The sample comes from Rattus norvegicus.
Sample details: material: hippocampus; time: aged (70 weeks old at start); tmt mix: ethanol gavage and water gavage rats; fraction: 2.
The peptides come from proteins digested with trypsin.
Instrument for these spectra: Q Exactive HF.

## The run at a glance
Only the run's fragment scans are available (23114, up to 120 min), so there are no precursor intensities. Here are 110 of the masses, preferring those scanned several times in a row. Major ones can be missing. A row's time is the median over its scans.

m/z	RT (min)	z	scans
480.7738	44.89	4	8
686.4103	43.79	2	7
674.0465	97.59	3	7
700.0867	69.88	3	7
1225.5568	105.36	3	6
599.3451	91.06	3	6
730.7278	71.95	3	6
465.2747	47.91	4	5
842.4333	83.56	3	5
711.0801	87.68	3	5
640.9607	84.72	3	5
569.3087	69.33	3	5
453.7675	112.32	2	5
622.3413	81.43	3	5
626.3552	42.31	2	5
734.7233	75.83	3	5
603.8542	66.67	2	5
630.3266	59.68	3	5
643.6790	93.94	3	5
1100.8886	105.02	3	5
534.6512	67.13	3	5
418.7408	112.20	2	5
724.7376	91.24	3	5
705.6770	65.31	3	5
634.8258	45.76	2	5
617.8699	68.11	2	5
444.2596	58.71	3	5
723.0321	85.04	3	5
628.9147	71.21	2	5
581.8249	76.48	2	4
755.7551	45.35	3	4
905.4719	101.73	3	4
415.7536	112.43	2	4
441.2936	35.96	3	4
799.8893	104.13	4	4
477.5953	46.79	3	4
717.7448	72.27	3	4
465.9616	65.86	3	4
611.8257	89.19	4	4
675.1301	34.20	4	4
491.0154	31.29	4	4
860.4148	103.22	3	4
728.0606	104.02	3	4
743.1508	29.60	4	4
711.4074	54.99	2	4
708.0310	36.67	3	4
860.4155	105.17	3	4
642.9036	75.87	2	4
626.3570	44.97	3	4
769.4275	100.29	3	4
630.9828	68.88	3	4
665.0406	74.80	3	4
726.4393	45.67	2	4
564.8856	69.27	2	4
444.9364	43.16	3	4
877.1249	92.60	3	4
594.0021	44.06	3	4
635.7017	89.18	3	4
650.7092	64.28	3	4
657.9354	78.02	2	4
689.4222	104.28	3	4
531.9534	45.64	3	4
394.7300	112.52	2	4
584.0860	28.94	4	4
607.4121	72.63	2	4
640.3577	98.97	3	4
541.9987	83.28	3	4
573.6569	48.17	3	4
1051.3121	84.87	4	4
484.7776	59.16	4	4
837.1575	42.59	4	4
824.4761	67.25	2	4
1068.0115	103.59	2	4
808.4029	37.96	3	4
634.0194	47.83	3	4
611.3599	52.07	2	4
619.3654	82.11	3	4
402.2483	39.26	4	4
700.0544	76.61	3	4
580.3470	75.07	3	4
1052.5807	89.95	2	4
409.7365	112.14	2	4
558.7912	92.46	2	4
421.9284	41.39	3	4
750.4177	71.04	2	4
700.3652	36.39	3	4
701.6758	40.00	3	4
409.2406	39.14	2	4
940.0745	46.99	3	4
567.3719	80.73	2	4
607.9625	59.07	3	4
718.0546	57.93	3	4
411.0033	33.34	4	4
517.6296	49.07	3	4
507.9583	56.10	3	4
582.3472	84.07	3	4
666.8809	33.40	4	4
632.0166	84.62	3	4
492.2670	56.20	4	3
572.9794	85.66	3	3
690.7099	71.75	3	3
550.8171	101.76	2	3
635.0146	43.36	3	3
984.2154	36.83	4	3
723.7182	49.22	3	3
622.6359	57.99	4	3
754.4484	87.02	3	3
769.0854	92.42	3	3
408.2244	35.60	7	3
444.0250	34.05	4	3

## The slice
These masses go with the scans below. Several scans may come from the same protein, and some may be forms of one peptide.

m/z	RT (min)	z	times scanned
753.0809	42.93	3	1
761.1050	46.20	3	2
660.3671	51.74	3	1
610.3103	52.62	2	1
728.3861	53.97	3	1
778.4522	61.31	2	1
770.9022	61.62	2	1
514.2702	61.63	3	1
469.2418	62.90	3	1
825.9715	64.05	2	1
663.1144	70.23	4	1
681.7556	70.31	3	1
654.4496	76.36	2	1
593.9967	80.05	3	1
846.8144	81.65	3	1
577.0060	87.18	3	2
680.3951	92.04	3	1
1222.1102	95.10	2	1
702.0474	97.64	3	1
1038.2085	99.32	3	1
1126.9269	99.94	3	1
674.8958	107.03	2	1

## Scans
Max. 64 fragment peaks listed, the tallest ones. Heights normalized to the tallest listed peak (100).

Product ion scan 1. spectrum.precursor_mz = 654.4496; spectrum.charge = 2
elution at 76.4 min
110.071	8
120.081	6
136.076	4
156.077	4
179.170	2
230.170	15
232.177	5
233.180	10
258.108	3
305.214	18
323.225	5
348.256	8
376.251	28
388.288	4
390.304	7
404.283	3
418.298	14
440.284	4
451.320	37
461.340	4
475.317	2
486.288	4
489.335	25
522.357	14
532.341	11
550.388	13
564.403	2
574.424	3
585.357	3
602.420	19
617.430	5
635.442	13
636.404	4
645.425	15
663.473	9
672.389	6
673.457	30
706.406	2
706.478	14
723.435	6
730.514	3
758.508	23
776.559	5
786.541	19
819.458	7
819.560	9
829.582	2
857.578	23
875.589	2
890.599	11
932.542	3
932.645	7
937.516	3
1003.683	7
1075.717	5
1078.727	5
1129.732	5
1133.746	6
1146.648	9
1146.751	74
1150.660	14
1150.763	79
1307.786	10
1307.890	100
Top hit: (+304.21)-ALLALAK(+304.21)
Match probability: 90%
Competing matches: nothing close
Source protein: Annexin A1 (Anxa1, P07150)
Peak labels: 305.214 intact tag | 348.256 a_1 | 376.251 b_1 | 451.320 y_1 | 461.340 a_2 | 489.335 b_2 | 522.357 y_2 | 574.424 a_3 | 602.420 b_3 | 617.430 y_3-H2O | 635.442 y_3 | 673.457 b_4 | 706.478 y_4 | 786.541 b_5 | 819.560 y_5 | 829.582 a_6 | 857.578 b_6 | 932.645 y_6 | 1307.890 p

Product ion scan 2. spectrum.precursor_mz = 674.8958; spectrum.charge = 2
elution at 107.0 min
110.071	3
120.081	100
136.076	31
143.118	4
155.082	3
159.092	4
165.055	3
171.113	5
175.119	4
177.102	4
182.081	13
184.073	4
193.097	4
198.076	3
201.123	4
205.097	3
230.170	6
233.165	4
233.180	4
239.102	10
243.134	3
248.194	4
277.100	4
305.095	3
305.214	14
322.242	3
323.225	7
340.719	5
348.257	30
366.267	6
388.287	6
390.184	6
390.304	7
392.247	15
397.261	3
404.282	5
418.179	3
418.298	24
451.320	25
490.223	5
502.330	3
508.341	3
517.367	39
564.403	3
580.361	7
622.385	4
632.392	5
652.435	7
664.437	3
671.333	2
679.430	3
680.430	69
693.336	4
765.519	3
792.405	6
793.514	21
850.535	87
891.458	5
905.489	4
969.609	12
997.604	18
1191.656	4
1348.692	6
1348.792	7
Top hit: (+304.21)-LVYIGFLGY
Match probability: 99%
Competing matches: nothing close
Source protein: NADH dehydrogenase [ubiquinone] 1 subunit C2 (Ndufc2, A6I691)
Peak labels: 120.081 imm(F) | 136.076 imm(Y) | 143.118 int(IG-CO) | 171.113 int(IG) | 177.102 int(GF-CO) | 182.081 y_1 | 205.097 int(GF) | 239.102 y_2 | 305.214 intact tag | 390.304 a_1 | 418.298 b_1 | 517.367 b_2 | 652.435 a_3 | 680.430 b_3 | 765.519 a_4 | 793.514 b_4 | 850.535 b_5 | 969.609 a_6 | 997.604 b_6

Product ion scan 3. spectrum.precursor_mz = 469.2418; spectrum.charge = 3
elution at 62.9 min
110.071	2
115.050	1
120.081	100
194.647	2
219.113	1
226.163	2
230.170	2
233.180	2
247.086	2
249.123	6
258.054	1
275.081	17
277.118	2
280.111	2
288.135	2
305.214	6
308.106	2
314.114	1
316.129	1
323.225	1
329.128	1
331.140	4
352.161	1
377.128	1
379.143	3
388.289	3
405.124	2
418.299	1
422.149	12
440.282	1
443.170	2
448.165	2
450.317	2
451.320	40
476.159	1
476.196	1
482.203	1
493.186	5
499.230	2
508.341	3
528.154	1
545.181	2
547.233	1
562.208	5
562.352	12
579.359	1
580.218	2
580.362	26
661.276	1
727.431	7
Top hit: NC(+57.02)FASVFEK(+304.21)
Match probability: 99%
Competing matches: nothing close
Source protein: Actin-related protein 2/3 complex subunit 2 (Arpc2, P85970)
Peak labels: 120.081 imm(F) | 219.113 int(FA) | 226.163 y_1(2+) | 247.086 a_2 | 249.123 int(FE-CO) | 258.054 b_2-NH3 | 275.081 b_2 | 277.118 int(FE) | 280.111 int(C(+57.02)F-CO) | 305.214 intact tag | 308.106 int(C(+57.02)F) | 379.143 int(C(+57.02)FA) | 405.124 b_3-NH3 | 422.149 b_3 | 451.320 y_1 | 476.159 b_4-NH3 | 493.186 b_4 | 562.208 b_5-H2O | 562.352 y_2-H2O | 580.218 b_5 | 580.362 y_2 | 661.276 b_6-H2O | 727.431 y_3

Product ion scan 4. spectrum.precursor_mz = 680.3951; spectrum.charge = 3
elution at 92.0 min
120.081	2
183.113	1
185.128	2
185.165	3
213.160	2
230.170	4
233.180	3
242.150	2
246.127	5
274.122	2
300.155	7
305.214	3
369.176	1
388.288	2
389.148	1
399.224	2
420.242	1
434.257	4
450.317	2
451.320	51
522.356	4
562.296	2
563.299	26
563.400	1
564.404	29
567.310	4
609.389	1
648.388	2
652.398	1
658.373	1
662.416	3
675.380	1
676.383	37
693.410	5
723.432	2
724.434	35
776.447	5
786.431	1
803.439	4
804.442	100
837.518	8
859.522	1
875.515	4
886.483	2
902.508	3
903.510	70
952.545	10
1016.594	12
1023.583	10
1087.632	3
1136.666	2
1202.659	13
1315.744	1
Top hit: (+304.21)-EELQVIADLC(+57.02)IK(+304.21)
Match probability: 99%
Competing matches: nothing close
Source protein: Kynurenine--oxoglutarate transaminase 3 (Kyat3, Q58FK9)
Peak labels: 185.128 int(IA) | 185.165 int(VI-CO) | 213.160 int(VI) | 242.150 int(LQ) | 246.127 int(LC(+57.02)-CO) | 274.122 int(LC(+57.02)) | 300.155 int(IAD) | 305.214 intact tag | 389.148 int(DLC(+57.02)) | 399.224 int(VIAD) | 434.257 b_1 | 451.320 y_1 | 563.299 b_2 | 564.404 y_2 | 648.388 a_3 | 658.373 b_3-H2O | 676.383 b_3 | 724.434 y_3 | 776.447 a_4 | 786.431 b_4-H2O | 804.442 b_4 | 837.518 y_4 | 875.515 a_5 | 886.483 b_5-NH3 | 903.510 b_5 | 952.545 y_5 | 1016.594 b_6 | 1023.583 y_6 | 1087.632 b_7 | 1136.666 y_7 | 1202.659 b_8 | 1315.744 b_9

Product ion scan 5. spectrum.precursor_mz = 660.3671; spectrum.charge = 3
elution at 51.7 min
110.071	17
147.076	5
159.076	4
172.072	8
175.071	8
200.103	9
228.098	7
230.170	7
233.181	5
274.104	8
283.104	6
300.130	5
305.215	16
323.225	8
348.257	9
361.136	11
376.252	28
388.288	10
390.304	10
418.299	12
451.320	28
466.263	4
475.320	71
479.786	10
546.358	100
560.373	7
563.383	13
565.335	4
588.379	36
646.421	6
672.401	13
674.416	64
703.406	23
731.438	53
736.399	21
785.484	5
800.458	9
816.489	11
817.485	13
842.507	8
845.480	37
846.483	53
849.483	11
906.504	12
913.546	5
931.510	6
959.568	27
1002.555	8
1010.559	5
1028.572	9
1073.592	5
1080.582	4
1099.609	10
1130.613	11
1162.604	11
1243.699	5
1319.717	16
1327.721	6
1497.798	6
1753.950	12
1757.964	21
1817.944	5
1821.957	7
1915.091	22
Top hit: (+304.21)-IM(+15.99)GNLGAADIDHK(+304.21)
Match probability: 99%
Competing matches: nothing close
Source protein: Splicing factor 3B subunit 1 (Sf3b1, G3V7T6)
Peak labels: 110.071 imm(H) | 200.103 int(GAA) | 305.215 intact tag | 390.304 a_1 | 418.299 b_1 | 451.320 y_1 | 466.263 y_5(2+) | 565.335 b_2 | 588.379 y_2 | 672.401 b_4-CH4SO | 703.406 y_3 | 736.399 b_4 | 785.484 b_5-CH4SO | 816.489 y_4 | 842.507 b_6-CH4SO | 849.483 b_5 | 906.504 b_6 | 913.546 b_7-CH4SO | 931.510 y_5 | 1002.555 y_6 | 1073.592 y_7 | 1099.609 b_9-CH4SO | 1130.613 y_8 | 1243.699 y_9 | 1327.721 b_11-CH4SO | 1497.798 y_12-CH4SO

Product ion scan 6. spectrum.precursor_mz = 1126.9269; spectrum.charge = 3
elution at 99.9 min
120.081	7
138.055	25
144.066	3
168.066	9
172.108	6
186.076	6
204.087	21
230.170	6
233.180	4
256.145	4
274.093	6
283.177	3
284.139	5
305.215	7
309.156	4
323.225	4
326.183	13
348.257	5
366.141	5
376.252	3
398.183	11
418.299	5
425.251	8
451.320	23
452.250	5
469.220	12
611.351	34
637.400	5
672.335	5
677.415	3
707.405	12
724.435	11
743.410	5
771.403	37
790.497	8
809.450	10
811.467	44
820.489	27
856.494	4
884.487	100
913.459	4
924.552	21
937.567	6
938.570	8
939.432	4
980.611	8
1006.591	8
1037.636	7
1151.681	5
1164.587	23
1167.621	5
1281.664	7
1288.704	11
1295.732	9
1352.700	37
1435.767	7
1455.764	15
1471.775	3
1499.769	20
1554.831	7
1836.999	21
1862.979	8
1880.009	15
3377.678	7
Top hit: not identified

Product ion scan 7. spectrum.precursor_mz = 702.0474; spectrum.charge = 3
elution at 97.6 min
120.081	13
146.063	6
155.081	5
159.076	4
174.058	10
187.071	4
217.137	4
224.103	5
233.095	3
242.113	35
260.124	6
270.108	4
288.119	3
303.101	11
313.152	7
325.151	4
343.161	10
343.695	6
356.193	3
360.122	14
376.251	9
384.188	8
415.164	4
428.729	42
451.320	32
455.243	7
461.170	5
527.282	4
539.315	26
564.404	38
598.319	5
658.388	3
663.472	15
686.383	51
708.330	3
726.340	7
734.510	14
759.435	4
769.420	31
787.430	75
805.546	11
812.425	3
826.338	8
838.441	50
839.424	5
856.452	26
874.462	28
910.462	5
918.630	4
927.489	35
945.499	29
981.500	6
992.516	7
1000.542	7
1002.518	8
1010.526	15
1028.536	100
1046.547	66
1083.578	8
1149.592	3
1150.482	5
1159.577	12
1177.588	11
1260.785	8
Top hit: (+42.01)-MEGTPSGAAPSSALAAVLK(+304.21)
Match probability: 99%
Competing matches: nothing close
Source protein: Deoxyhypusine synthase (Dhps, Q6AY53)
Peak labels: 146.063 a_1 | 174.058 b_1 | 303.101 b_2 | 360.122 b_3 | 451.320 y_1 | 461.170 b_4 | 564.404 y_2 | 663.472 y_3 | 734.510 y_4 | 805.546 y_5 | 826.338 b_9-H2O | 918.630 y_6 | 1260.785 y_10

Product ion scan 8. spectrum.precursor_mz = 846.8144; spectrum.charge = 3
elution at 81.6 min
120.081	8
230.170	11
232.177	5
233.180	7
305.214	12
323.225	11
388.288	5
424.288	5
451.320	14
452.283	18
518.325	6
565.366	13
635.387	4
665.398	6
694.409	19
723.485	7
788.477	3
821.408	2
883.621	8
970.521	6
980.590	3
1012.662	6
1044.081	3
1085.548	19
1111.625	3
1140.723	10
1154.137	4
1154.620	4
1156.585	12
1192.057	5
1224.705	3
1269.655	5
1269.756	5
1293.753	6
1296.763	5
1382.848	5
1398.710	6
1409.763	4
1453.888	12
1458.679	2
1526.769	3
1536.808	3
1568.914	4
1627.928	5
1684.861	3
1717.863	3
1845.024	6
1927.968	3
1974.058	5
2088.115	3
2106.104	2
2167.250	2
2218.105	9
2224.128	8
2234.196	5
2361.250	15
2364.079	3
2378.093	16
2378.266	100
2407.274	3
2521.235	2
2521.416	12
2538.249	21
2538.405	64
Top hit: (+304.21)-FIEFEDALEQEK(+304.21)K(+304.21)
Match probability: 99%
Competing matches: nothing close
Source protein: C-Jun-amino-terminal kinase-interacting protein 3 (Mapk8ip3, E9PSK7)
Peak labels: 120.081 imm(F) | 305.214 intact tag | 424.288 a_1 | 451.320 y_1 | 452.283 b_1 | 565.366 b_2 | 635.387 y_5(2+) | 694.409 b_3 | 883.621 y_2 | 970.521 b_5 | 1012.662 y_3 | 1044.081 y_12(2+) | 1085.548 b_6 | 1140.723 y_4 | 1156.585 b_7 | 1269.756 y_5 | 1382.848 y_6 | 1398.710 b_9 | 1453.888 y_7 | 1526.769 b_10 | 1568.914 y_8 | 1845.024 y_10 | 1974.058 y_11 | 2088.115 b_12

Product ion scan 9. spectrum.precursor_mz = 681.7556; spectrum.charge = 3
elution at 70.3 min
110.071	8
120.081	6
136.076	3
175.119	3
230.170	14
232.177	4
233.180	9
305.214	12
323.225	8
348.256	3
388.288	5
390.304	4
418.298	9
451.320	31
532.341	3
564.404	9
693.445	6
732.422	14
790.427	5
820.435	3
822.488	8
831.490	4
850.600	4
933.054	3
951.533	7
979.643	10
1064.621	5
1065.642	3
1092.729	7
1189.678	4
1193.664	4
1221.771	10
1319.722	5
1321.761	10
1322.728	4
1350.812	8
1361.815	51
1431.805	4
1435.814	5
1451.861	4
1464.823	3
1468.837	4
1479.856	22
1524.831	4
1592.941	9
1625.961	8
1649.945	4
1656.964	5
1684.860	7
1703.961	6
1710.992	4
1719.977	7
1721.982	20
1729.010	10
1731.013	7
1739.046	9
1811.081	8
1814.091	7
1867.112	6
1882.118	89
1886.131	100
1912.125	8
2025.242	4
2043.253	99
Top hit: (+304.21)-IK(+304.21)ELEEELK(+304.21)
Match probability: 99%
Competing matches: nothing close
Source protein: C-Jun-amino-terminal kinase-interacting protein 3 (Mapk8ip3, E9PSK7)
Peak labels: 305.214 intact tag | 390.304 a_1 | 418.298 b_1 | 451.320 y_1 | 564.404 y_2 | 693.445 y_3 | 822.488 y_4 | 850.600 b_2 | 951.533 y_5 | 979.643 b_3 | 1064.621 y_6 | 1092.729 b_4 | 1193.664 y_7 | 1221.771 b_5 | 1350.812 b_6 | 1451.861 a_7 | 1479.856 b_7 | 1592.941 b_8 | 1625.961 y_8 | 2043.253 p

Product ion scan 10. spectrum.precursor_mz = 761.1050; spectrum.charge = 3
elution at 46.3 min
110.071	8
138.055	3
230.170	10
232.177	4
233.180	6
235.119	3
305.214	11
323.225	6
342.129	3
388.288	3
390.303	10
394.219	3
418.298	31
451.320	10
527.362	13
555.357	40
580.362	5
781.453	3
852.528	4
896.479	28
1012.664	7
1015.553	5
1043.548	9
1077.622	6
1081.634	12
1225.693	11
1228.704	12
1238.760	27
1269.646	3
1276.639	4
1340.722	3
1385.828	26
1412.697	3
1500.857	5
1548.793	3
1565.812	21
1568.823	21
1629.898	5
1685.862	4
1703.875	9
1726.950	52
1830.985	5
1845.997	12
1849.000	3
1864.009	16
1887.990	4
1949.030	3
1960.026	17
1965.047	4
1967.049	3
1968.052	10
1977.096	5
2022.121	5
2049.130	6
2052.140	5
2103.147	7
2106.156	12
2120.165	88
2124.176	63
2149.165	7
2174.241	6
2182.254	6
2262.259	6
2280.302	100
Top hit: (+304.21)-LHPEDFPEK(+304.21)EK(+304.21)
Match probability: 99%
Competing matches: nothing close
Source protein: NADH dehydrogenase [ubiquinone] 1 subunit C2 (Ndufc2, A6I691)
Peak labels: 110.071 imm(H) | 305.214 intact tag | 342.129 int(PED) | 390.303 a_1 | 418.298 b_1 | 451.320 y_1 | 527.362 a_2 | 555.357 b_2 | 580.362 y_2 | 781.453 b_4 | 896.479 b_5 | 1012.664 y_3 | 1015.553 a_6 | 1043.548 b_6 | 1238.760 y_5 | 1269.646 b_8 | 1385.828 y_6 | 1500.857 y_7 | 1629.898 y_8 | 1726.950 y_9 | 1830.985 b_10 | 1845.997 y_10-H2O | 1864.009 y_10

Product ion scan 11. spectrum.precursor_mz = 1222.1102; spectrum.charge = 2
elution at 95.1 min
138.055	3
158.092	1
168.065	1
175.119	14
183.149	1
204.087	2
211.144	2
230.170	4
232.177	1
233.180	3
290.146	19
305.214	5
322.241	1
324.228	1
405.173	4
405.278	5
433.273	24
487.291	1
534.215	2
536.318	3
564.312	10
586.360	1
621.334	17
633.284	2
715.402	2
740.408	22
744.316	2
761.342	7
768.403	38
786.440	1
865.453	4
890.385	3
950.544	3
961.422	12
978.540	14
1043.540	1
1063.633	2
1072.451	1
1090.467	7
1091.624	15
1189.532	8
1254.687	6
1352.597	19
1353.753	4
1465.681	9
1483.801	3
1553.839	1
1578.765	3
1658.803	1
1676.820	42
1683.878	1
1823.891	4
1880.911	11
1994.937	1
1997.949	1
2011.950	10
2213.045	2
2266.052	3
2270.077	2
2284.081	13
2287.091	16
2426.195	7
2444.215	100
Top hit: (+304.21)-QMGFPLIYVEAEQVEDDR
Match probability: 99%
Competing matches: nothing close
Source protein: Aminopeptidase (Npepps, F1M9V7)
Peak labels: 158.092 y_1-NH3 | 175.119 y_1 | 183.149 int(PL-CO) | 211.144 int(PL) | 290.146 y_2 | 305.214 intact tag | 324.228 int(PLI) | 405.173 y_3 | 405.278 a_1 | 433.273 b_1 | 487.291 int(PLIY) | 534.215 y_4 | 536.318 a_2 | 564.312 b_2 | 586.360 int(PLIYV) | 621.334 b_3 | 633.284 y_5 | 715.402 int(PLIYVE) | 740.408 a_4 | 744.316 y_6-NH3 | 761.342 y_6 | 768.403 b_4 | 865.453 b_5 | 890.385 y_7 | 950.544 a_6 | 961.422 y_8 | 978.540 b_6 | 1063.633 a_7 | 1072.451 y_9-H2O | 1090.467 y_9 | 1091.624 b_7 | 1189.532 y_10 | 1254.687 b_8 | 1352.597 y_11 | 1353.753 b_9 | 1465.681 y_12 | 1553.839 b_11 | 1578.765 y_13 | 1658.803 y_14-NH3

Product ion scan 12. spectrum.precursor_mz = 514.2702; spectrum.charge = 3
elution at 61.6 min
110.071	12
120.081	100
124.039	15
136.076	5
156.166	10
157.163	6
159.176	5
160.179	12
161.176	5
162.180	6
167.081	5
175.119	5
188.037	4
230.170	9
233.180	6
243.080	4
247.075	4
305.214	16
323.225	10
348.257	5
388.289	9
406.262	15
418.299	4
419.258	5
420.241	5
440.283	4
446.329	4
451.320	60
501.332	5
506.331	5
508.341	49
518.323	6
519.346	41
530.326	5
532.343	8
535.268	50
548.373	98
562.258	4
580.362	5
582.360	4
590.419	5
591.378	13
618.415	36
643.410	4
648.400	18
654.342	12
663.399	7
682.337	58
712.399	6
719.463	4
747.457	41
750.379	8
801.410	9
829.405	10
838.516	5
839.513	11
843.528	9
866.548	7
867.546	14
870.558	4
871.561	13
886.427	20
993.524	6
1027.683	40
Top hit: (+304.21)-DDFFGM(+15.99)GK(+304.21)
Match probability: 99%
Competing matches: nothing close
Source protein: a variant or close relative of C-Jun-amino-terminal kinase-interacting protein 3 (Mapk8ip3, E9PSK7)
Peak labels: 120.081 imm(F) | 305.214 intact tag | 420.241 b_1 | 451.320 y_1 | 508.341 y_2 | 535.268 b_2 | 591.378 y_3-CH4SO | 648.400 y_4-CH4SO | 654.342 a_3 | 682.337 b_3 | 712.399 y_4 | 801.410 a_4 | 829.405 b_4 | 886.427 b_5

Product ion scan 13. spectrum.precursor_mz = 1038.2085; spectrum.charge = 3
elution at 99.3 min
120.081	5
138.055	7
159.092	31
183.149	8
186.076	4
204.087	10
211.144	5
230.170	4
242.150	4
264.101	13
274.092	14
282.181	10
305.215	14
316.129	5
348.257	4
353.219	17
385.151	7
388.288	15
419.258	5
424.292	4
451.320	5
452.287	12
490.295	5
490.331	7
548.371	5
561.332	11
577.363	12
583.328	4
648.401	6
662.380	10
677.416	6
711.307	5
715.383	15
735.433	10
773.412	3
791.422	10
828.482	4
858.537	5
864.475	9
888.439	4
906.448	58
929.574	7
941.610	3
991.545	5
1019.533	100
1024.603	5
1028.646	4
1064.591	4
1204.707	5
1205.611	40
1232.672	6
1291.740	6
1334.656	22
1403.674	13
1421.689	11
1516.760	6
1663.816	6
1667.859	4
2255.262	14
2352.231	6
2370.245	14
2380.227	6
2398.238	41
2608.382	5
Top hit: (+304.21)-NAATEDLWESLESASGK(+304.21)PIAAVMN
Match probability: 99%
Competing matches: nothing close
Source protein: Aminopeptidase (Npepps, F1M9V7)
Peak labels: 159.092 imm(W) | 183.149 int(PI-CO) | 211.144 int(PI) | 242.150 int(AAV) | 264.101 y_2 | 282.181 int(PIA) | 305.215 intact tag | 316.129 int(WE) | 353.219 int(PIAA) | 419.258 b_1 | 452.287 int(PIAAV) | 490.295 b_2 | 490.331 int(GK(+304.21)) | 561.332 b_3 | 577.363 int(SGK(+304.21)) | 583.328 int(PIAAVM) | 648.401 int(ASGK(+304.21)) | 662.380 b_4 | 715.383 y_7 | 773.412 b_5-H2O | 791.422 b_5 | 888.439 b_6-H2O | 906.448 b_6 | 991.545 a_7 | 1019.533 b_7 | 1204.707 y_9 | 1205.611 b_8 | 1291.740 y_10 | 1334.656 b_9 | 1403.674 b_10-H2O | 1421.689 b_10 | 1516.760 b_11-H2O | 1663.816 b_12 | 2370.245 a_17 | 2380.227 b_17-H2O | 2398.238 b_17 | 2608.382 b_19

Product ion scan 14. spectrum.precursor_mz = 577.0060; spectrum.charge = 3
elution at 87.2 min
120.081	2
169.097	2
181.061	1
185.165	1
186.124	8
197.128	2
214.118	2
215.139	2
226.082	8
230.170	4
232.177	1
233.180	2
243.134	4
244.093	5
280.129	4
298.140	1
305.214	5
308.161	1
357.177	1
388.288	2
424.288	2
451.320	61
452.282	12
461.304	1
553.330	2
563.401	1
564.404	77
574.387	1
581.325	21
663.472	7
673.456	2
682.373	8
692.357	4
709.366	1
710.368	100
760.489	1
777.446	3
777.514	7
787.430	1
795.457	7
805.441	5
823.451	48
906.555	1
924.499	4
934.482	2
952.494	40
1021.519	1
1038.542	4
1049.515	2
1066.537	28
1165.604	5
Top hit: (+304.21)-FEELENVLK(+304.21)
Match probability: 99%
Competing matches: nothing close
Source protein: Kinectin 1 (Ktn1, A0A8I6A4W2)
Peak labels: 120.081 imm(F) | 186.124 int(NV-CO) | 214.118 int(NV) | 215.139 int(EL-CO) | 226.082 int(EN-H2O) | 243.134 int(EL) | 244.093 int(EN) | 305.214 intact tag | 357.177 int(LEN) | 424.288 a_1 | 451.320 y_1 | 452.282 b_1 | 553.330 a_2 | 564.404 y_2 | 581.325 b_2 | 663.472 y_3 | 682.373 a_3 | 692.357 b_3-H2O | 710.368 b_3 | 760.489 y_4-NH3 | 777.514 y_4 | 795.457 a_4 | 805.441 b_4-H2O | 823.451 b_4 | 906.555 y_5 | 924.499 a_5 | 934.482 b_5-H2O | 952.494 b_5 | 1038.542 a_6 | 1049.515 b_6-NH3 | 1066.537 b_6 | 1165.604 b_7

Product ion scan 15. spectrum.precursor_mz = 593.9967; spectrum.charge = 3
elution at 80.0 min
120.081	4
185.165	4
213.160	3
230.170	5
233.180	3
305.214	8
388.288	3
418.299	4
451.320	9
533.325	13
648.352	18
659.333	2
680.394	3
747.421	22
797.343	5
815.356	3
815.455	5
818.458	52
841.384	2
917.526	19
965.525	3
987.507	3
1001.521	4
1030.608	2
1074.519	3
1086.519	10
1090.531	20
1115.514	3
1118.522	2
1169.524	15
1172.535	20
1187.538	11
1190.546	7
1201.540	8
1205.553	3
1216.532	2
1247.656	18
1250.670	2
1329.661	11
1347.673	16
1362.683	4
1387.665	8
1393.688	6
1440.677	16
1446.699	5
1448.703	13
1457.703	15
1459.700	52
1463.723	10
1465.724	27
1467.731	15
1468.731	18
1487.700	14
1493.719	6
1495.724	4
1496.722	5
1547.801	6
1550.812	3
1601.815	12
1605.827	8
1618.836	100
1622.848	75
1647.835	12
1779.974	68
Top hit: (+304.21)-IDFVGELNDK(+304.21), carrying a sodium ion in place of a proton (+21.982 Da) at an undetermined site
Match probability: 40%
Competing matches: nothing close
Source protein: Aminopeptidase (Npepps, F1M9V7), if the peptide is right
Peak labels: 120.081 imm(F) | 305.214 intact tag | 418.299 b_1 | 451.320 y_1 | 533.325 b_2 | 680.394 b_3 | 987.507 b_6 | 1001.521 y_6 | 1247.656 y_8 | 1329.661 b_9 | 1362.683 y_9 | 1779.974 p

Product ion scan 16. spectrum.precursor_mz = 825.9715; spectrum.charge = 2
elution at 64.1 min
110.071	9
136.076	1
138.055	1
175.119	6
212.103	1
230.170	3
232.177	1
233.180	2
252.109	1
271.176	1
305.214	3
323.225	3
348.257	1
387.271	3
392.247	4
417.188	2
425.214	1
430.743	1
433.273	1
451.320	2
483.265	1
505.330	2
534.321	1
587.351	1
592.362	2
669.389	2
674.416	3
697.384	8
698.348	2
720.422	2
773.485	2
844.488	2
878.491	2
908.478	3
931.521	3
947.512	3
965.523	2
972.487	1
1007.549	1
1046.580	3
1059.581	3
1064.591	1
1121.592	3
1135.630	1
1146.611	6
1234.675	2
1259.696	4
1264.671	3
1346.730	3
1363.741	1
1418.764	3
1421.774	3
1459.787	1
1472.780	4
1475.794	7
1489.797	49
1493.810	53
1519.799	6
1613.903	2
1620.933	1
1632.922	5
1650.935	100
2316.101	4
Top hit: (+304.21)-SLSQSASVAEVLR
Match probability: 99%
Competing matches: nothing close
Source protein: Thyroid hormone receptor interactor 11 (Trip11, A0A8I5ZKA2)
Peak labels: 175.119 y_1 | 271.176 y_2-NH3 | 305.214 intact tag | 387.271 y_3 | 392.247 b_1 | 505.330 b_2 | 587.351 y_5 | 592.362 b_3 | 669.389 y_6-NH3 | 720.422 b_4 | 844.488 y_8 | 878.491 b_6 | 931.521 y_9 | 947.512 b_7-H2O | 965.523 b_7 | 1046.580 b_8-H2O | 1059.581 y_10 | 1064.591 b_8 | 1135.630 b_9 | 1146.611 y_11 | 1259.696 y_12 | 1264.671 b_10 | 1363.741 b_11 | 1459.787 b_12-NH3 | 1650.935 p

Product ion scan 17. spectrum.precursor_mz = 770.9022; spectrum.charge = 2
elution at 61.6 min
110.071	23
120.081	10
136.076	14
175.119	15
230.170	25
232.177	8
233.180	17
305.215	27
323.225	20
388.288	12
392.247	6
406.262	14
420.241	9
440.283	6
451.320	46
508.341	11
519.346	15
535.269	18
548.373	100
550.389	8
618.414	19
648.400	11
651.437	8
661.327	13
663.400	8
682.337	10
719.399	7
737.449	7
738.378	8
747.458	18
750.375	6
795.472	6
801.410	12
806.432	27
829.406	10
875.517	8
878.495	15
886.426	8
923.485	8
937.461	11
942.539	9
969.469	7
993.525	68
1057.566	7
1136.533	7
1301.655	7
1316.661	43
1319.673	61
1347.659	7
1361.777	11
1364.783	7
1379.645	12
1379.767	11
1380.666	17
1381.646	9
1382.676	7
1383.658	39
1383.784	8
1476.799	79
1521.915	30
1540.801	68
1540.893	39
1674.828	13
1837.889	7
The same neutral mass as scan 12, at another charge and at about the same time. Recurring here: scan 12's b_1, b_2, b_3, b_4, b_5, y_1 and y_2.
Top hit: (+304.21)-DDFFGM(+15.99)GK(+304.21)
Match probability: 90%
Competing matches: nothing close
Source protein: a variant or close relative of C-Jun-amino-terminal kinase-interacting protein 3 (Mapk8ip3, E9PSK7)
Peak labels: 120.081 imm(F) | 305.215 intact tag | 392.247 a_1 | 420.241 b_1 | 451.320 y_1 | 508.341 y_2 | 535.269 b_2 | 648.400 y_4-CH4SO | 682.337 b_3 | 795.472 y_5-CH4SO | 801.410 a_4 | 829.406 b_4 | 886.426 b_5 | 942.539 y_6-CH4SO | 969.469 b_6-CH4SO | 1057.566 y_7-CH4SO | 1540.801 p

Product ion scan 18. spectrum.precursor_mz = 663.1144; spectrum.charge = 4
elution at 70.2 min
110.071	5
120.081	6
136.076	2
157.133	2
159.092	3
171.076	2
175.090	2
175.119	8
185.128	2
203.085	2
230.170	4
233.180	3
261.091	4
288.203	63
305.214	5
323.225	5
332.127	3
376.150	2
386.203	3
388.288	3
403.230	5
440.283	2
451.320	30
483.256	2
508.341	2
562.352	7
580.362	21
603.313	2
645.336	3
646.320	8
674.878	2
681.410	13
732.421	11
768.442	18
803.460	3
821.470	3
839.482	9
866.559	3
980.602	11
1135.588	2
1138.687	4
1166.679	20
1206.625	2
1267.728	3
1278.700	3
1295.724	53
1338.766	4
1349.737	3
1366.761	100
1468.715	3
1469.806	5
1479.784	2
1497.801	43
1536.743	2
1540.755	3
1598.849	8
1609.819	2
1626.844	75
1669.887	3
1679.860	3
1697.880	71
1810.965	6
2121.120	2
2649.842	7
Top hit: (+304.21)-EK(+304.21)NWEAMEALASTEK(+304.21)
Match probability: 99%
Competing matches: nothing close
Source protein: Kinectin 1 (Ktn1, A0A8I6A4W2)
Peak labels: 157.133 int(AL-CO) | 159.092 imm(W) | 175.090 int(AM-CO) | 185.128 int(AL) | 203.085 int(AM) | 261.091 int(ME) | 305.214 intact tag | 332.127 int(EAM) | 451.320 y_1 | 562.352 y_2-H2O | 580.362 y_2 | 674.878 b_6-H2O(2+) | 681.410 y_3 | 768.442 y_4 | 821.470 y_5-H2O | 839.482 y_5 | 866.559 b_2 | 980.602 b_3 | 1138.687 a_4 | 1166.679 b_4 | 1267.728 a_5 | 1278.700 b_5-NH3 | 1295.724 b_5 | 1338.766 a_6 | 1349.737 b_6-NH3 | 1366.761 b_6 | 1469.806 a_7 | 1479.784 b_7-H2O | 1497.801 b_7 | 1598.849 a_8 | 1609.819 b_8-NH3 | 1626.844 b_8 | 1669.887 a_9 | 1679.860 b_9-H2O | 1697.880 b_9 | 1810.965 b_10

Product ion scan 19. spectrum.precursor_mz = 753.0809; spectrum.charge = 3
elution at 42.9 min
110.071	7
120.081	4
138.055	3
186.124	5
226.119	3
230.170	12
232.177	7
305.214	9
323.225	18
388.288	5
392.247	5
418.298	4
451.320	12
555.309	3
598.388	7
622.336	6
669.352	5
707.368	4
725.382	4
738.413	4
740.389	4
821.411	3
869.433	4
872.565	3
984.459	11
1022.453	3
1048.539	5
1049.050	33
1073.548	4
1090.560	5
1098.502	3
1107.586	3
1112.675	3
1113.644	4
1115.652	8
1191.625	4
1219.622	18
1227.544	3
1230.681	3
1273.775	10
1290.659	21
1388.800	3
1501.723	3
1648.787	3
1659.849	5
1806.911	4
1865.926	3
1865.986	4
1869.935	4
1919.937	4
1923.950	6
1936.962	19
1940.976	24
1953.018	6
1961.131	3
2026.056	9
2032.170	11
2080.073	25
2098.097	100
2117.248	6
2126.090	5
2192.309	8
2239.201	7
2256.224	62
Top hit: (+304.21)-SYNAEDNEK(+304.21)FK(+304.21)
Match probability: 90%
Competing matches: nothing close
Source protein: CXXC motif containing zinc binding protein (Czib, Q498R7)
Peak labels: 120.081 imm(F) | 305.214 intact tag | 392.247 b_1 | 451.320 y_1 | 555.309 b_2 | 598.388 y_2 | 669.352 b_3 | 740.389 b_4 | 869.433 b_5 | 984.459 b_6 | 1098.502 b_7 | 1227.544 b_8 | 1273.775 y_5 | 1388.800 y_6 | 1659.849 b_9 | 1806.911 b_10 | 1865.986 y_10

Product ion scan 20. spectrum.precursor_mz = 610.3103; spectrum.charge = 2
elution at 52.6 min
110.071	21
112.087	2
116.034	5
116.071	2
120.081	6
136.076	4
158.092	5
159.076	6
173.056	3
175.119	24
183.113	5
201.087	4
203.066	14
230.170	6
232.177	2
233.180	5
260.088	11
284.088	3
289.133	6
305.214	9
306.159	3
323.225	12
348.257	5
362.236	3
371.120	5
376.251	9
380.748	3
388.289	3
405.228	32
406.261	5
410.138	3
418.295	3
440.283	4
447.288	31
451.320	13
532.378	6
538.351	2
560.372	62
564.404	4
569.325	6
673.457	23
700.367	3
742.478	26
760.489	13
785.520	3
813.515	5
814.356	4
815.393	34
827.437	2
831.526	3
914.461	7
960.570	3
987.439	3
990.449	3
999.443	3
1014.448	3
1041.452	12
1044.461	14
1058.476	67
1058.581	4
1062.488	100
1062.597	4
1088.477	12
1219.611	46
Top hit: (+304.21)-TYMDVMR
Match probability: 99%
Competing matches: nothing close
Source protein: Splicing factor 3B subunit 1 (Sf3b1, G3V7T6)
Peak labels: 112.087 imm(R-NH3) | 136.076 imm(Y) | 158.092 y_1-NH3 | 175.119 y_1 | 289.133 y_2-NH3 | 305.214 intact tag | 306.159 y_2 | 405.228 y_3 | 406.261 b_1 | 569.325 b_2 | 700.367 b_3 | 814.356 y_6 | 815.393 b_4 | 914.461 b_5 | 1219.611 p

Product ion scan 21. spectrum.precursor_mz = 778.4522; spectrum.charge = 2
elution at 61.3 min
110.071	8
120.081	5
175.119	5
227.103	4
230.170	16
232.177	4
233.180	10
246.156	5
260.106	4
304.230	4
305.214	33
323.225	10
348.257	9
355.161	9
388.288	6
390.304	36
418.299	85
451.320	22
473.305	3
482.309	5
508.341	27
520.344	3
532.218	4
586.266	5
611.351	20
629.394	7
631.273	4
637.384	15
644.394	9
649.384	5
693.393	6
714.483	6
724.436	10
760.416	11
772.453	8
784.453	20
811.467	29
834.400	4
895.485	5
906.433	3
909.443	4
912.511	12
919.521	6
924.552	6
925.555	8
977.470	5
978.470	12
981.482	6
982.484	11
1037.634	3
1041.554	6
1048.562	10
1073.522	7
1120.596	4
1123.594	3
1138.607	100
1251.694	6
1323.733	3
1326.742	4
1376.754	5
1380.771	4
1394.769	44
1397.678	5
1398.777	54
Top hit: (+304.21)-LPEQFEGK(+304.21)
Match probability: 99%
Competing matches: nothing close
Source protein: Laminin subunit alpha 2 (Lama2, A0A8I5ZPP7)
Peak labels: 120.081 imm(F) | 227.103 int(PE) | 305.214 intact tag | 355.161 int(PEQ) | 390.304 a_1 | 418.299 b_1 | 451.320 y_1 | 508.341 y_2 | 631.273 int(PEQFE) | 637.384 y_3 | 644.394 b_3 | 772.453 b_4 | 784.453 y_4 | 895.485 y_5-NH3 | 912.511 y_5 | 919.521 b_5 | 1041.554 y_6 | 1048.562 b_6 | 1120.596 y_7-H2O | 1138.607 y_7

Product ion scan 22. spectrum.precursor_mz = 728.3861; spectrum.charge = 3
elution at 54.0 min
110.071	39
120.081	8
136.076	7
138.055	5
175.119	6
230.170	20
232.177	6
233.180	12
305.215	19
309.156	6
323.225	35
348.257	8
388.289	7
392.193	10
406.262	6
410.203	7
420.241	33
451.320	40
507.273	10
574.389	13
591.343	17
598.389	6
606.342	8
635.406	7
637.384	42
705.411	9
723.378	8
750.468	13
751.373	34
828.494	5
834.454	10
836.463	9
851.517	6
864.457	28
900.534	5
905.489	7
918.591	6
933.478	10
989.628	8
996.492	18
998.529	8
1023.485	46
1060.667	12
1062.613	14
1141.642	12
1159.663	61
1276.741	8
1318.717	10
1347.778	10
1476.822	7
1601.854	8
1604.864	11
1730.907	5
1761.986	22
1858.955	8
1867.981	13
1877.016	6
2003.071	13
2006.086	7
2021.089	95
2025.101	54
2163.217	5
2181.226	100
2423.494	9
Top hit: (+304.21)-TGQC(+57.02)IC(+57.02)PPNTIGEK(+304.21)
Match probability: 99%
Competing matches: nothing close
Source protein: Laminin subunit alpha 2 (Lama2, A0A8I5ZPP7)
Peak labels: 305.215 intact tag | 309.156 int(PPN) | 406.262 b_1 | 410.203 int(PPNT) | 451.320 y_1 | 591.343 b_3 | 637.384 y_3 | 723.378 a_4 | 750.468 y_4 | 751.373 b_4 | 836.463 a_5 | 851.517 y_5 | 864.457 b_5 | 1062.613 y_7 | 1159.663 y_8

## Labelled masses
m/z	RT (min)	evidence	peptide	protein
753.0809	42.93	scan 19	(+304.21)-SYNAEDNEK(+304.21)FK(+304.21)	Czib
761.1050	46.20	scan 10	(+304.21)-LHPEDFPEK(+304.21)EK(+304.21)	Ndufc2
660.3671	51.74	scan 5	(+304.21)-IM(+15.99)GNLGAADIDHK(+304.21)	Sf3b1
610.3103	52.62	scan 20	(+304.21)-TYMDVMR	Sf3b1
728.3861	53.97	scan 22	(+304.21)-TGQC(+57.02)IC(+57.02)PPNTIGEK(+304.21)	Lama2
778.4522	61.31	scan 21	(+304.21)-LPEQFEGK(+304.21)	Lama2
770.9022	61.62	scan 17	(+304.21)-DDFFGM(+15.99)GK(+304.21)	a variant or close relative of Mapk8ip3
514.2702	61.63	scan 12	(+304.21)-DDFFGM(+15.99)GK(+304.21)	a variant or close relative of Mapk8ip3
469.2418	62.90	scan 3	NC(+57.02)FASVFEK(+304.21)	Arpc2
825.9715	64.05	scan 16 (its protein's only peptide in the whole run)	(+304.21)-SLSQSASVAEVLR	Trip11 (rests on one peptide)
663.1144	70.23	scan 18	(+304.21)-EK(+304.21)NWEAMEALASTEK(+304.21)	Ktn1
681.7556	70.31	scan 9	(+304.21)-IK(+304.21)ELEEELK(+304.21)	Mapk8ip3
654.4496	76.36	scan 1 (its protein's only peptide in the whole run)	(+304.21)-ALLALAK(+304.21)	Anxa1 (rests on one peptide)
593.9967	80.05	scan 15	(+304.21)-IDFVGELNDK(+304.21) with a sodium ion in place of a proton (+21.982 Da); the site is not settled (only a guess)	Npepps, if the peptide is right
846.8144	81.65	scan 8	(+304.21)-FIEFEDALEQEK(+304.21)K(+304.21)	Mapk8ip3
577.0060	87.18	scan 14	(+304.21)-FEELENVLK(+304.21)	Ktn1
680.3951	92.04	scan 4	(+304.21)-EELQVIADLC(+57.02)IK(+304.21)	Kyat3
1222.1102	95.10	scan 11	(+304.21)-QMGFPLIYVEAEQVEDDR	Npepps
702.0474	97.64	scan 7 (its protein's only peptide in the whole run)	(+42.01)-MEGTPSGAAPSSALAAVLK(+304.21)	Dhps (rests on one peptide)
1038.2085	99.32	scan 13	(+304.21)-NAATEDLWESLESASGK(+304.21)PIAAVMN	Npepps
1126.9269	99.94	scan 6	unlabelled	-
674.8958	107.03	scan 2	(+304.21)-LVYIGFLGY	Ndufc2

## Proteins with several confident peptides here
- Scans 2 and 10: 2 peptides of NADH dehydrogenase [ubiquinone] 1 subunit C2 (Ndufc2, A6I691). These scans cover residues 31-39 and 96-106 of its 120 residues.
- Scans 5 and 20: 2 peptides of Splicing factor 3B subunit 1 (Sf3b1, G3V7T6). These scans cover residues 151-157 and 875-887 of its 1304 residues.
- Scans 8, 9, 12 and 17: 3 peptides of C-Jun-amino-terminal kinase-interacting protein 3 (Mapk8ip3, E9PSK7) or of its close relatives.
- Scans 11 and 13: 2 peptides of Aminopeptidase (Npepps, F1M9V7). These scans cover residues 473-496 and 501-518 of its 920 residues. Scan 15 may belong here too.
- Scans 14 and 18: 2 peptides of Kinectin 1 (Ktn1, A0A8I6A4W2). These scans cover residues 903-911 and 1008-1022 of its 1325 residues.
- Scans 21 and 22: 2 peptides of Laminin subunit alpha 2 (Lama2, A0A8I5ZPP7). These scans cover residues 1114-1127 and 1324-1331 of its 3203 residues.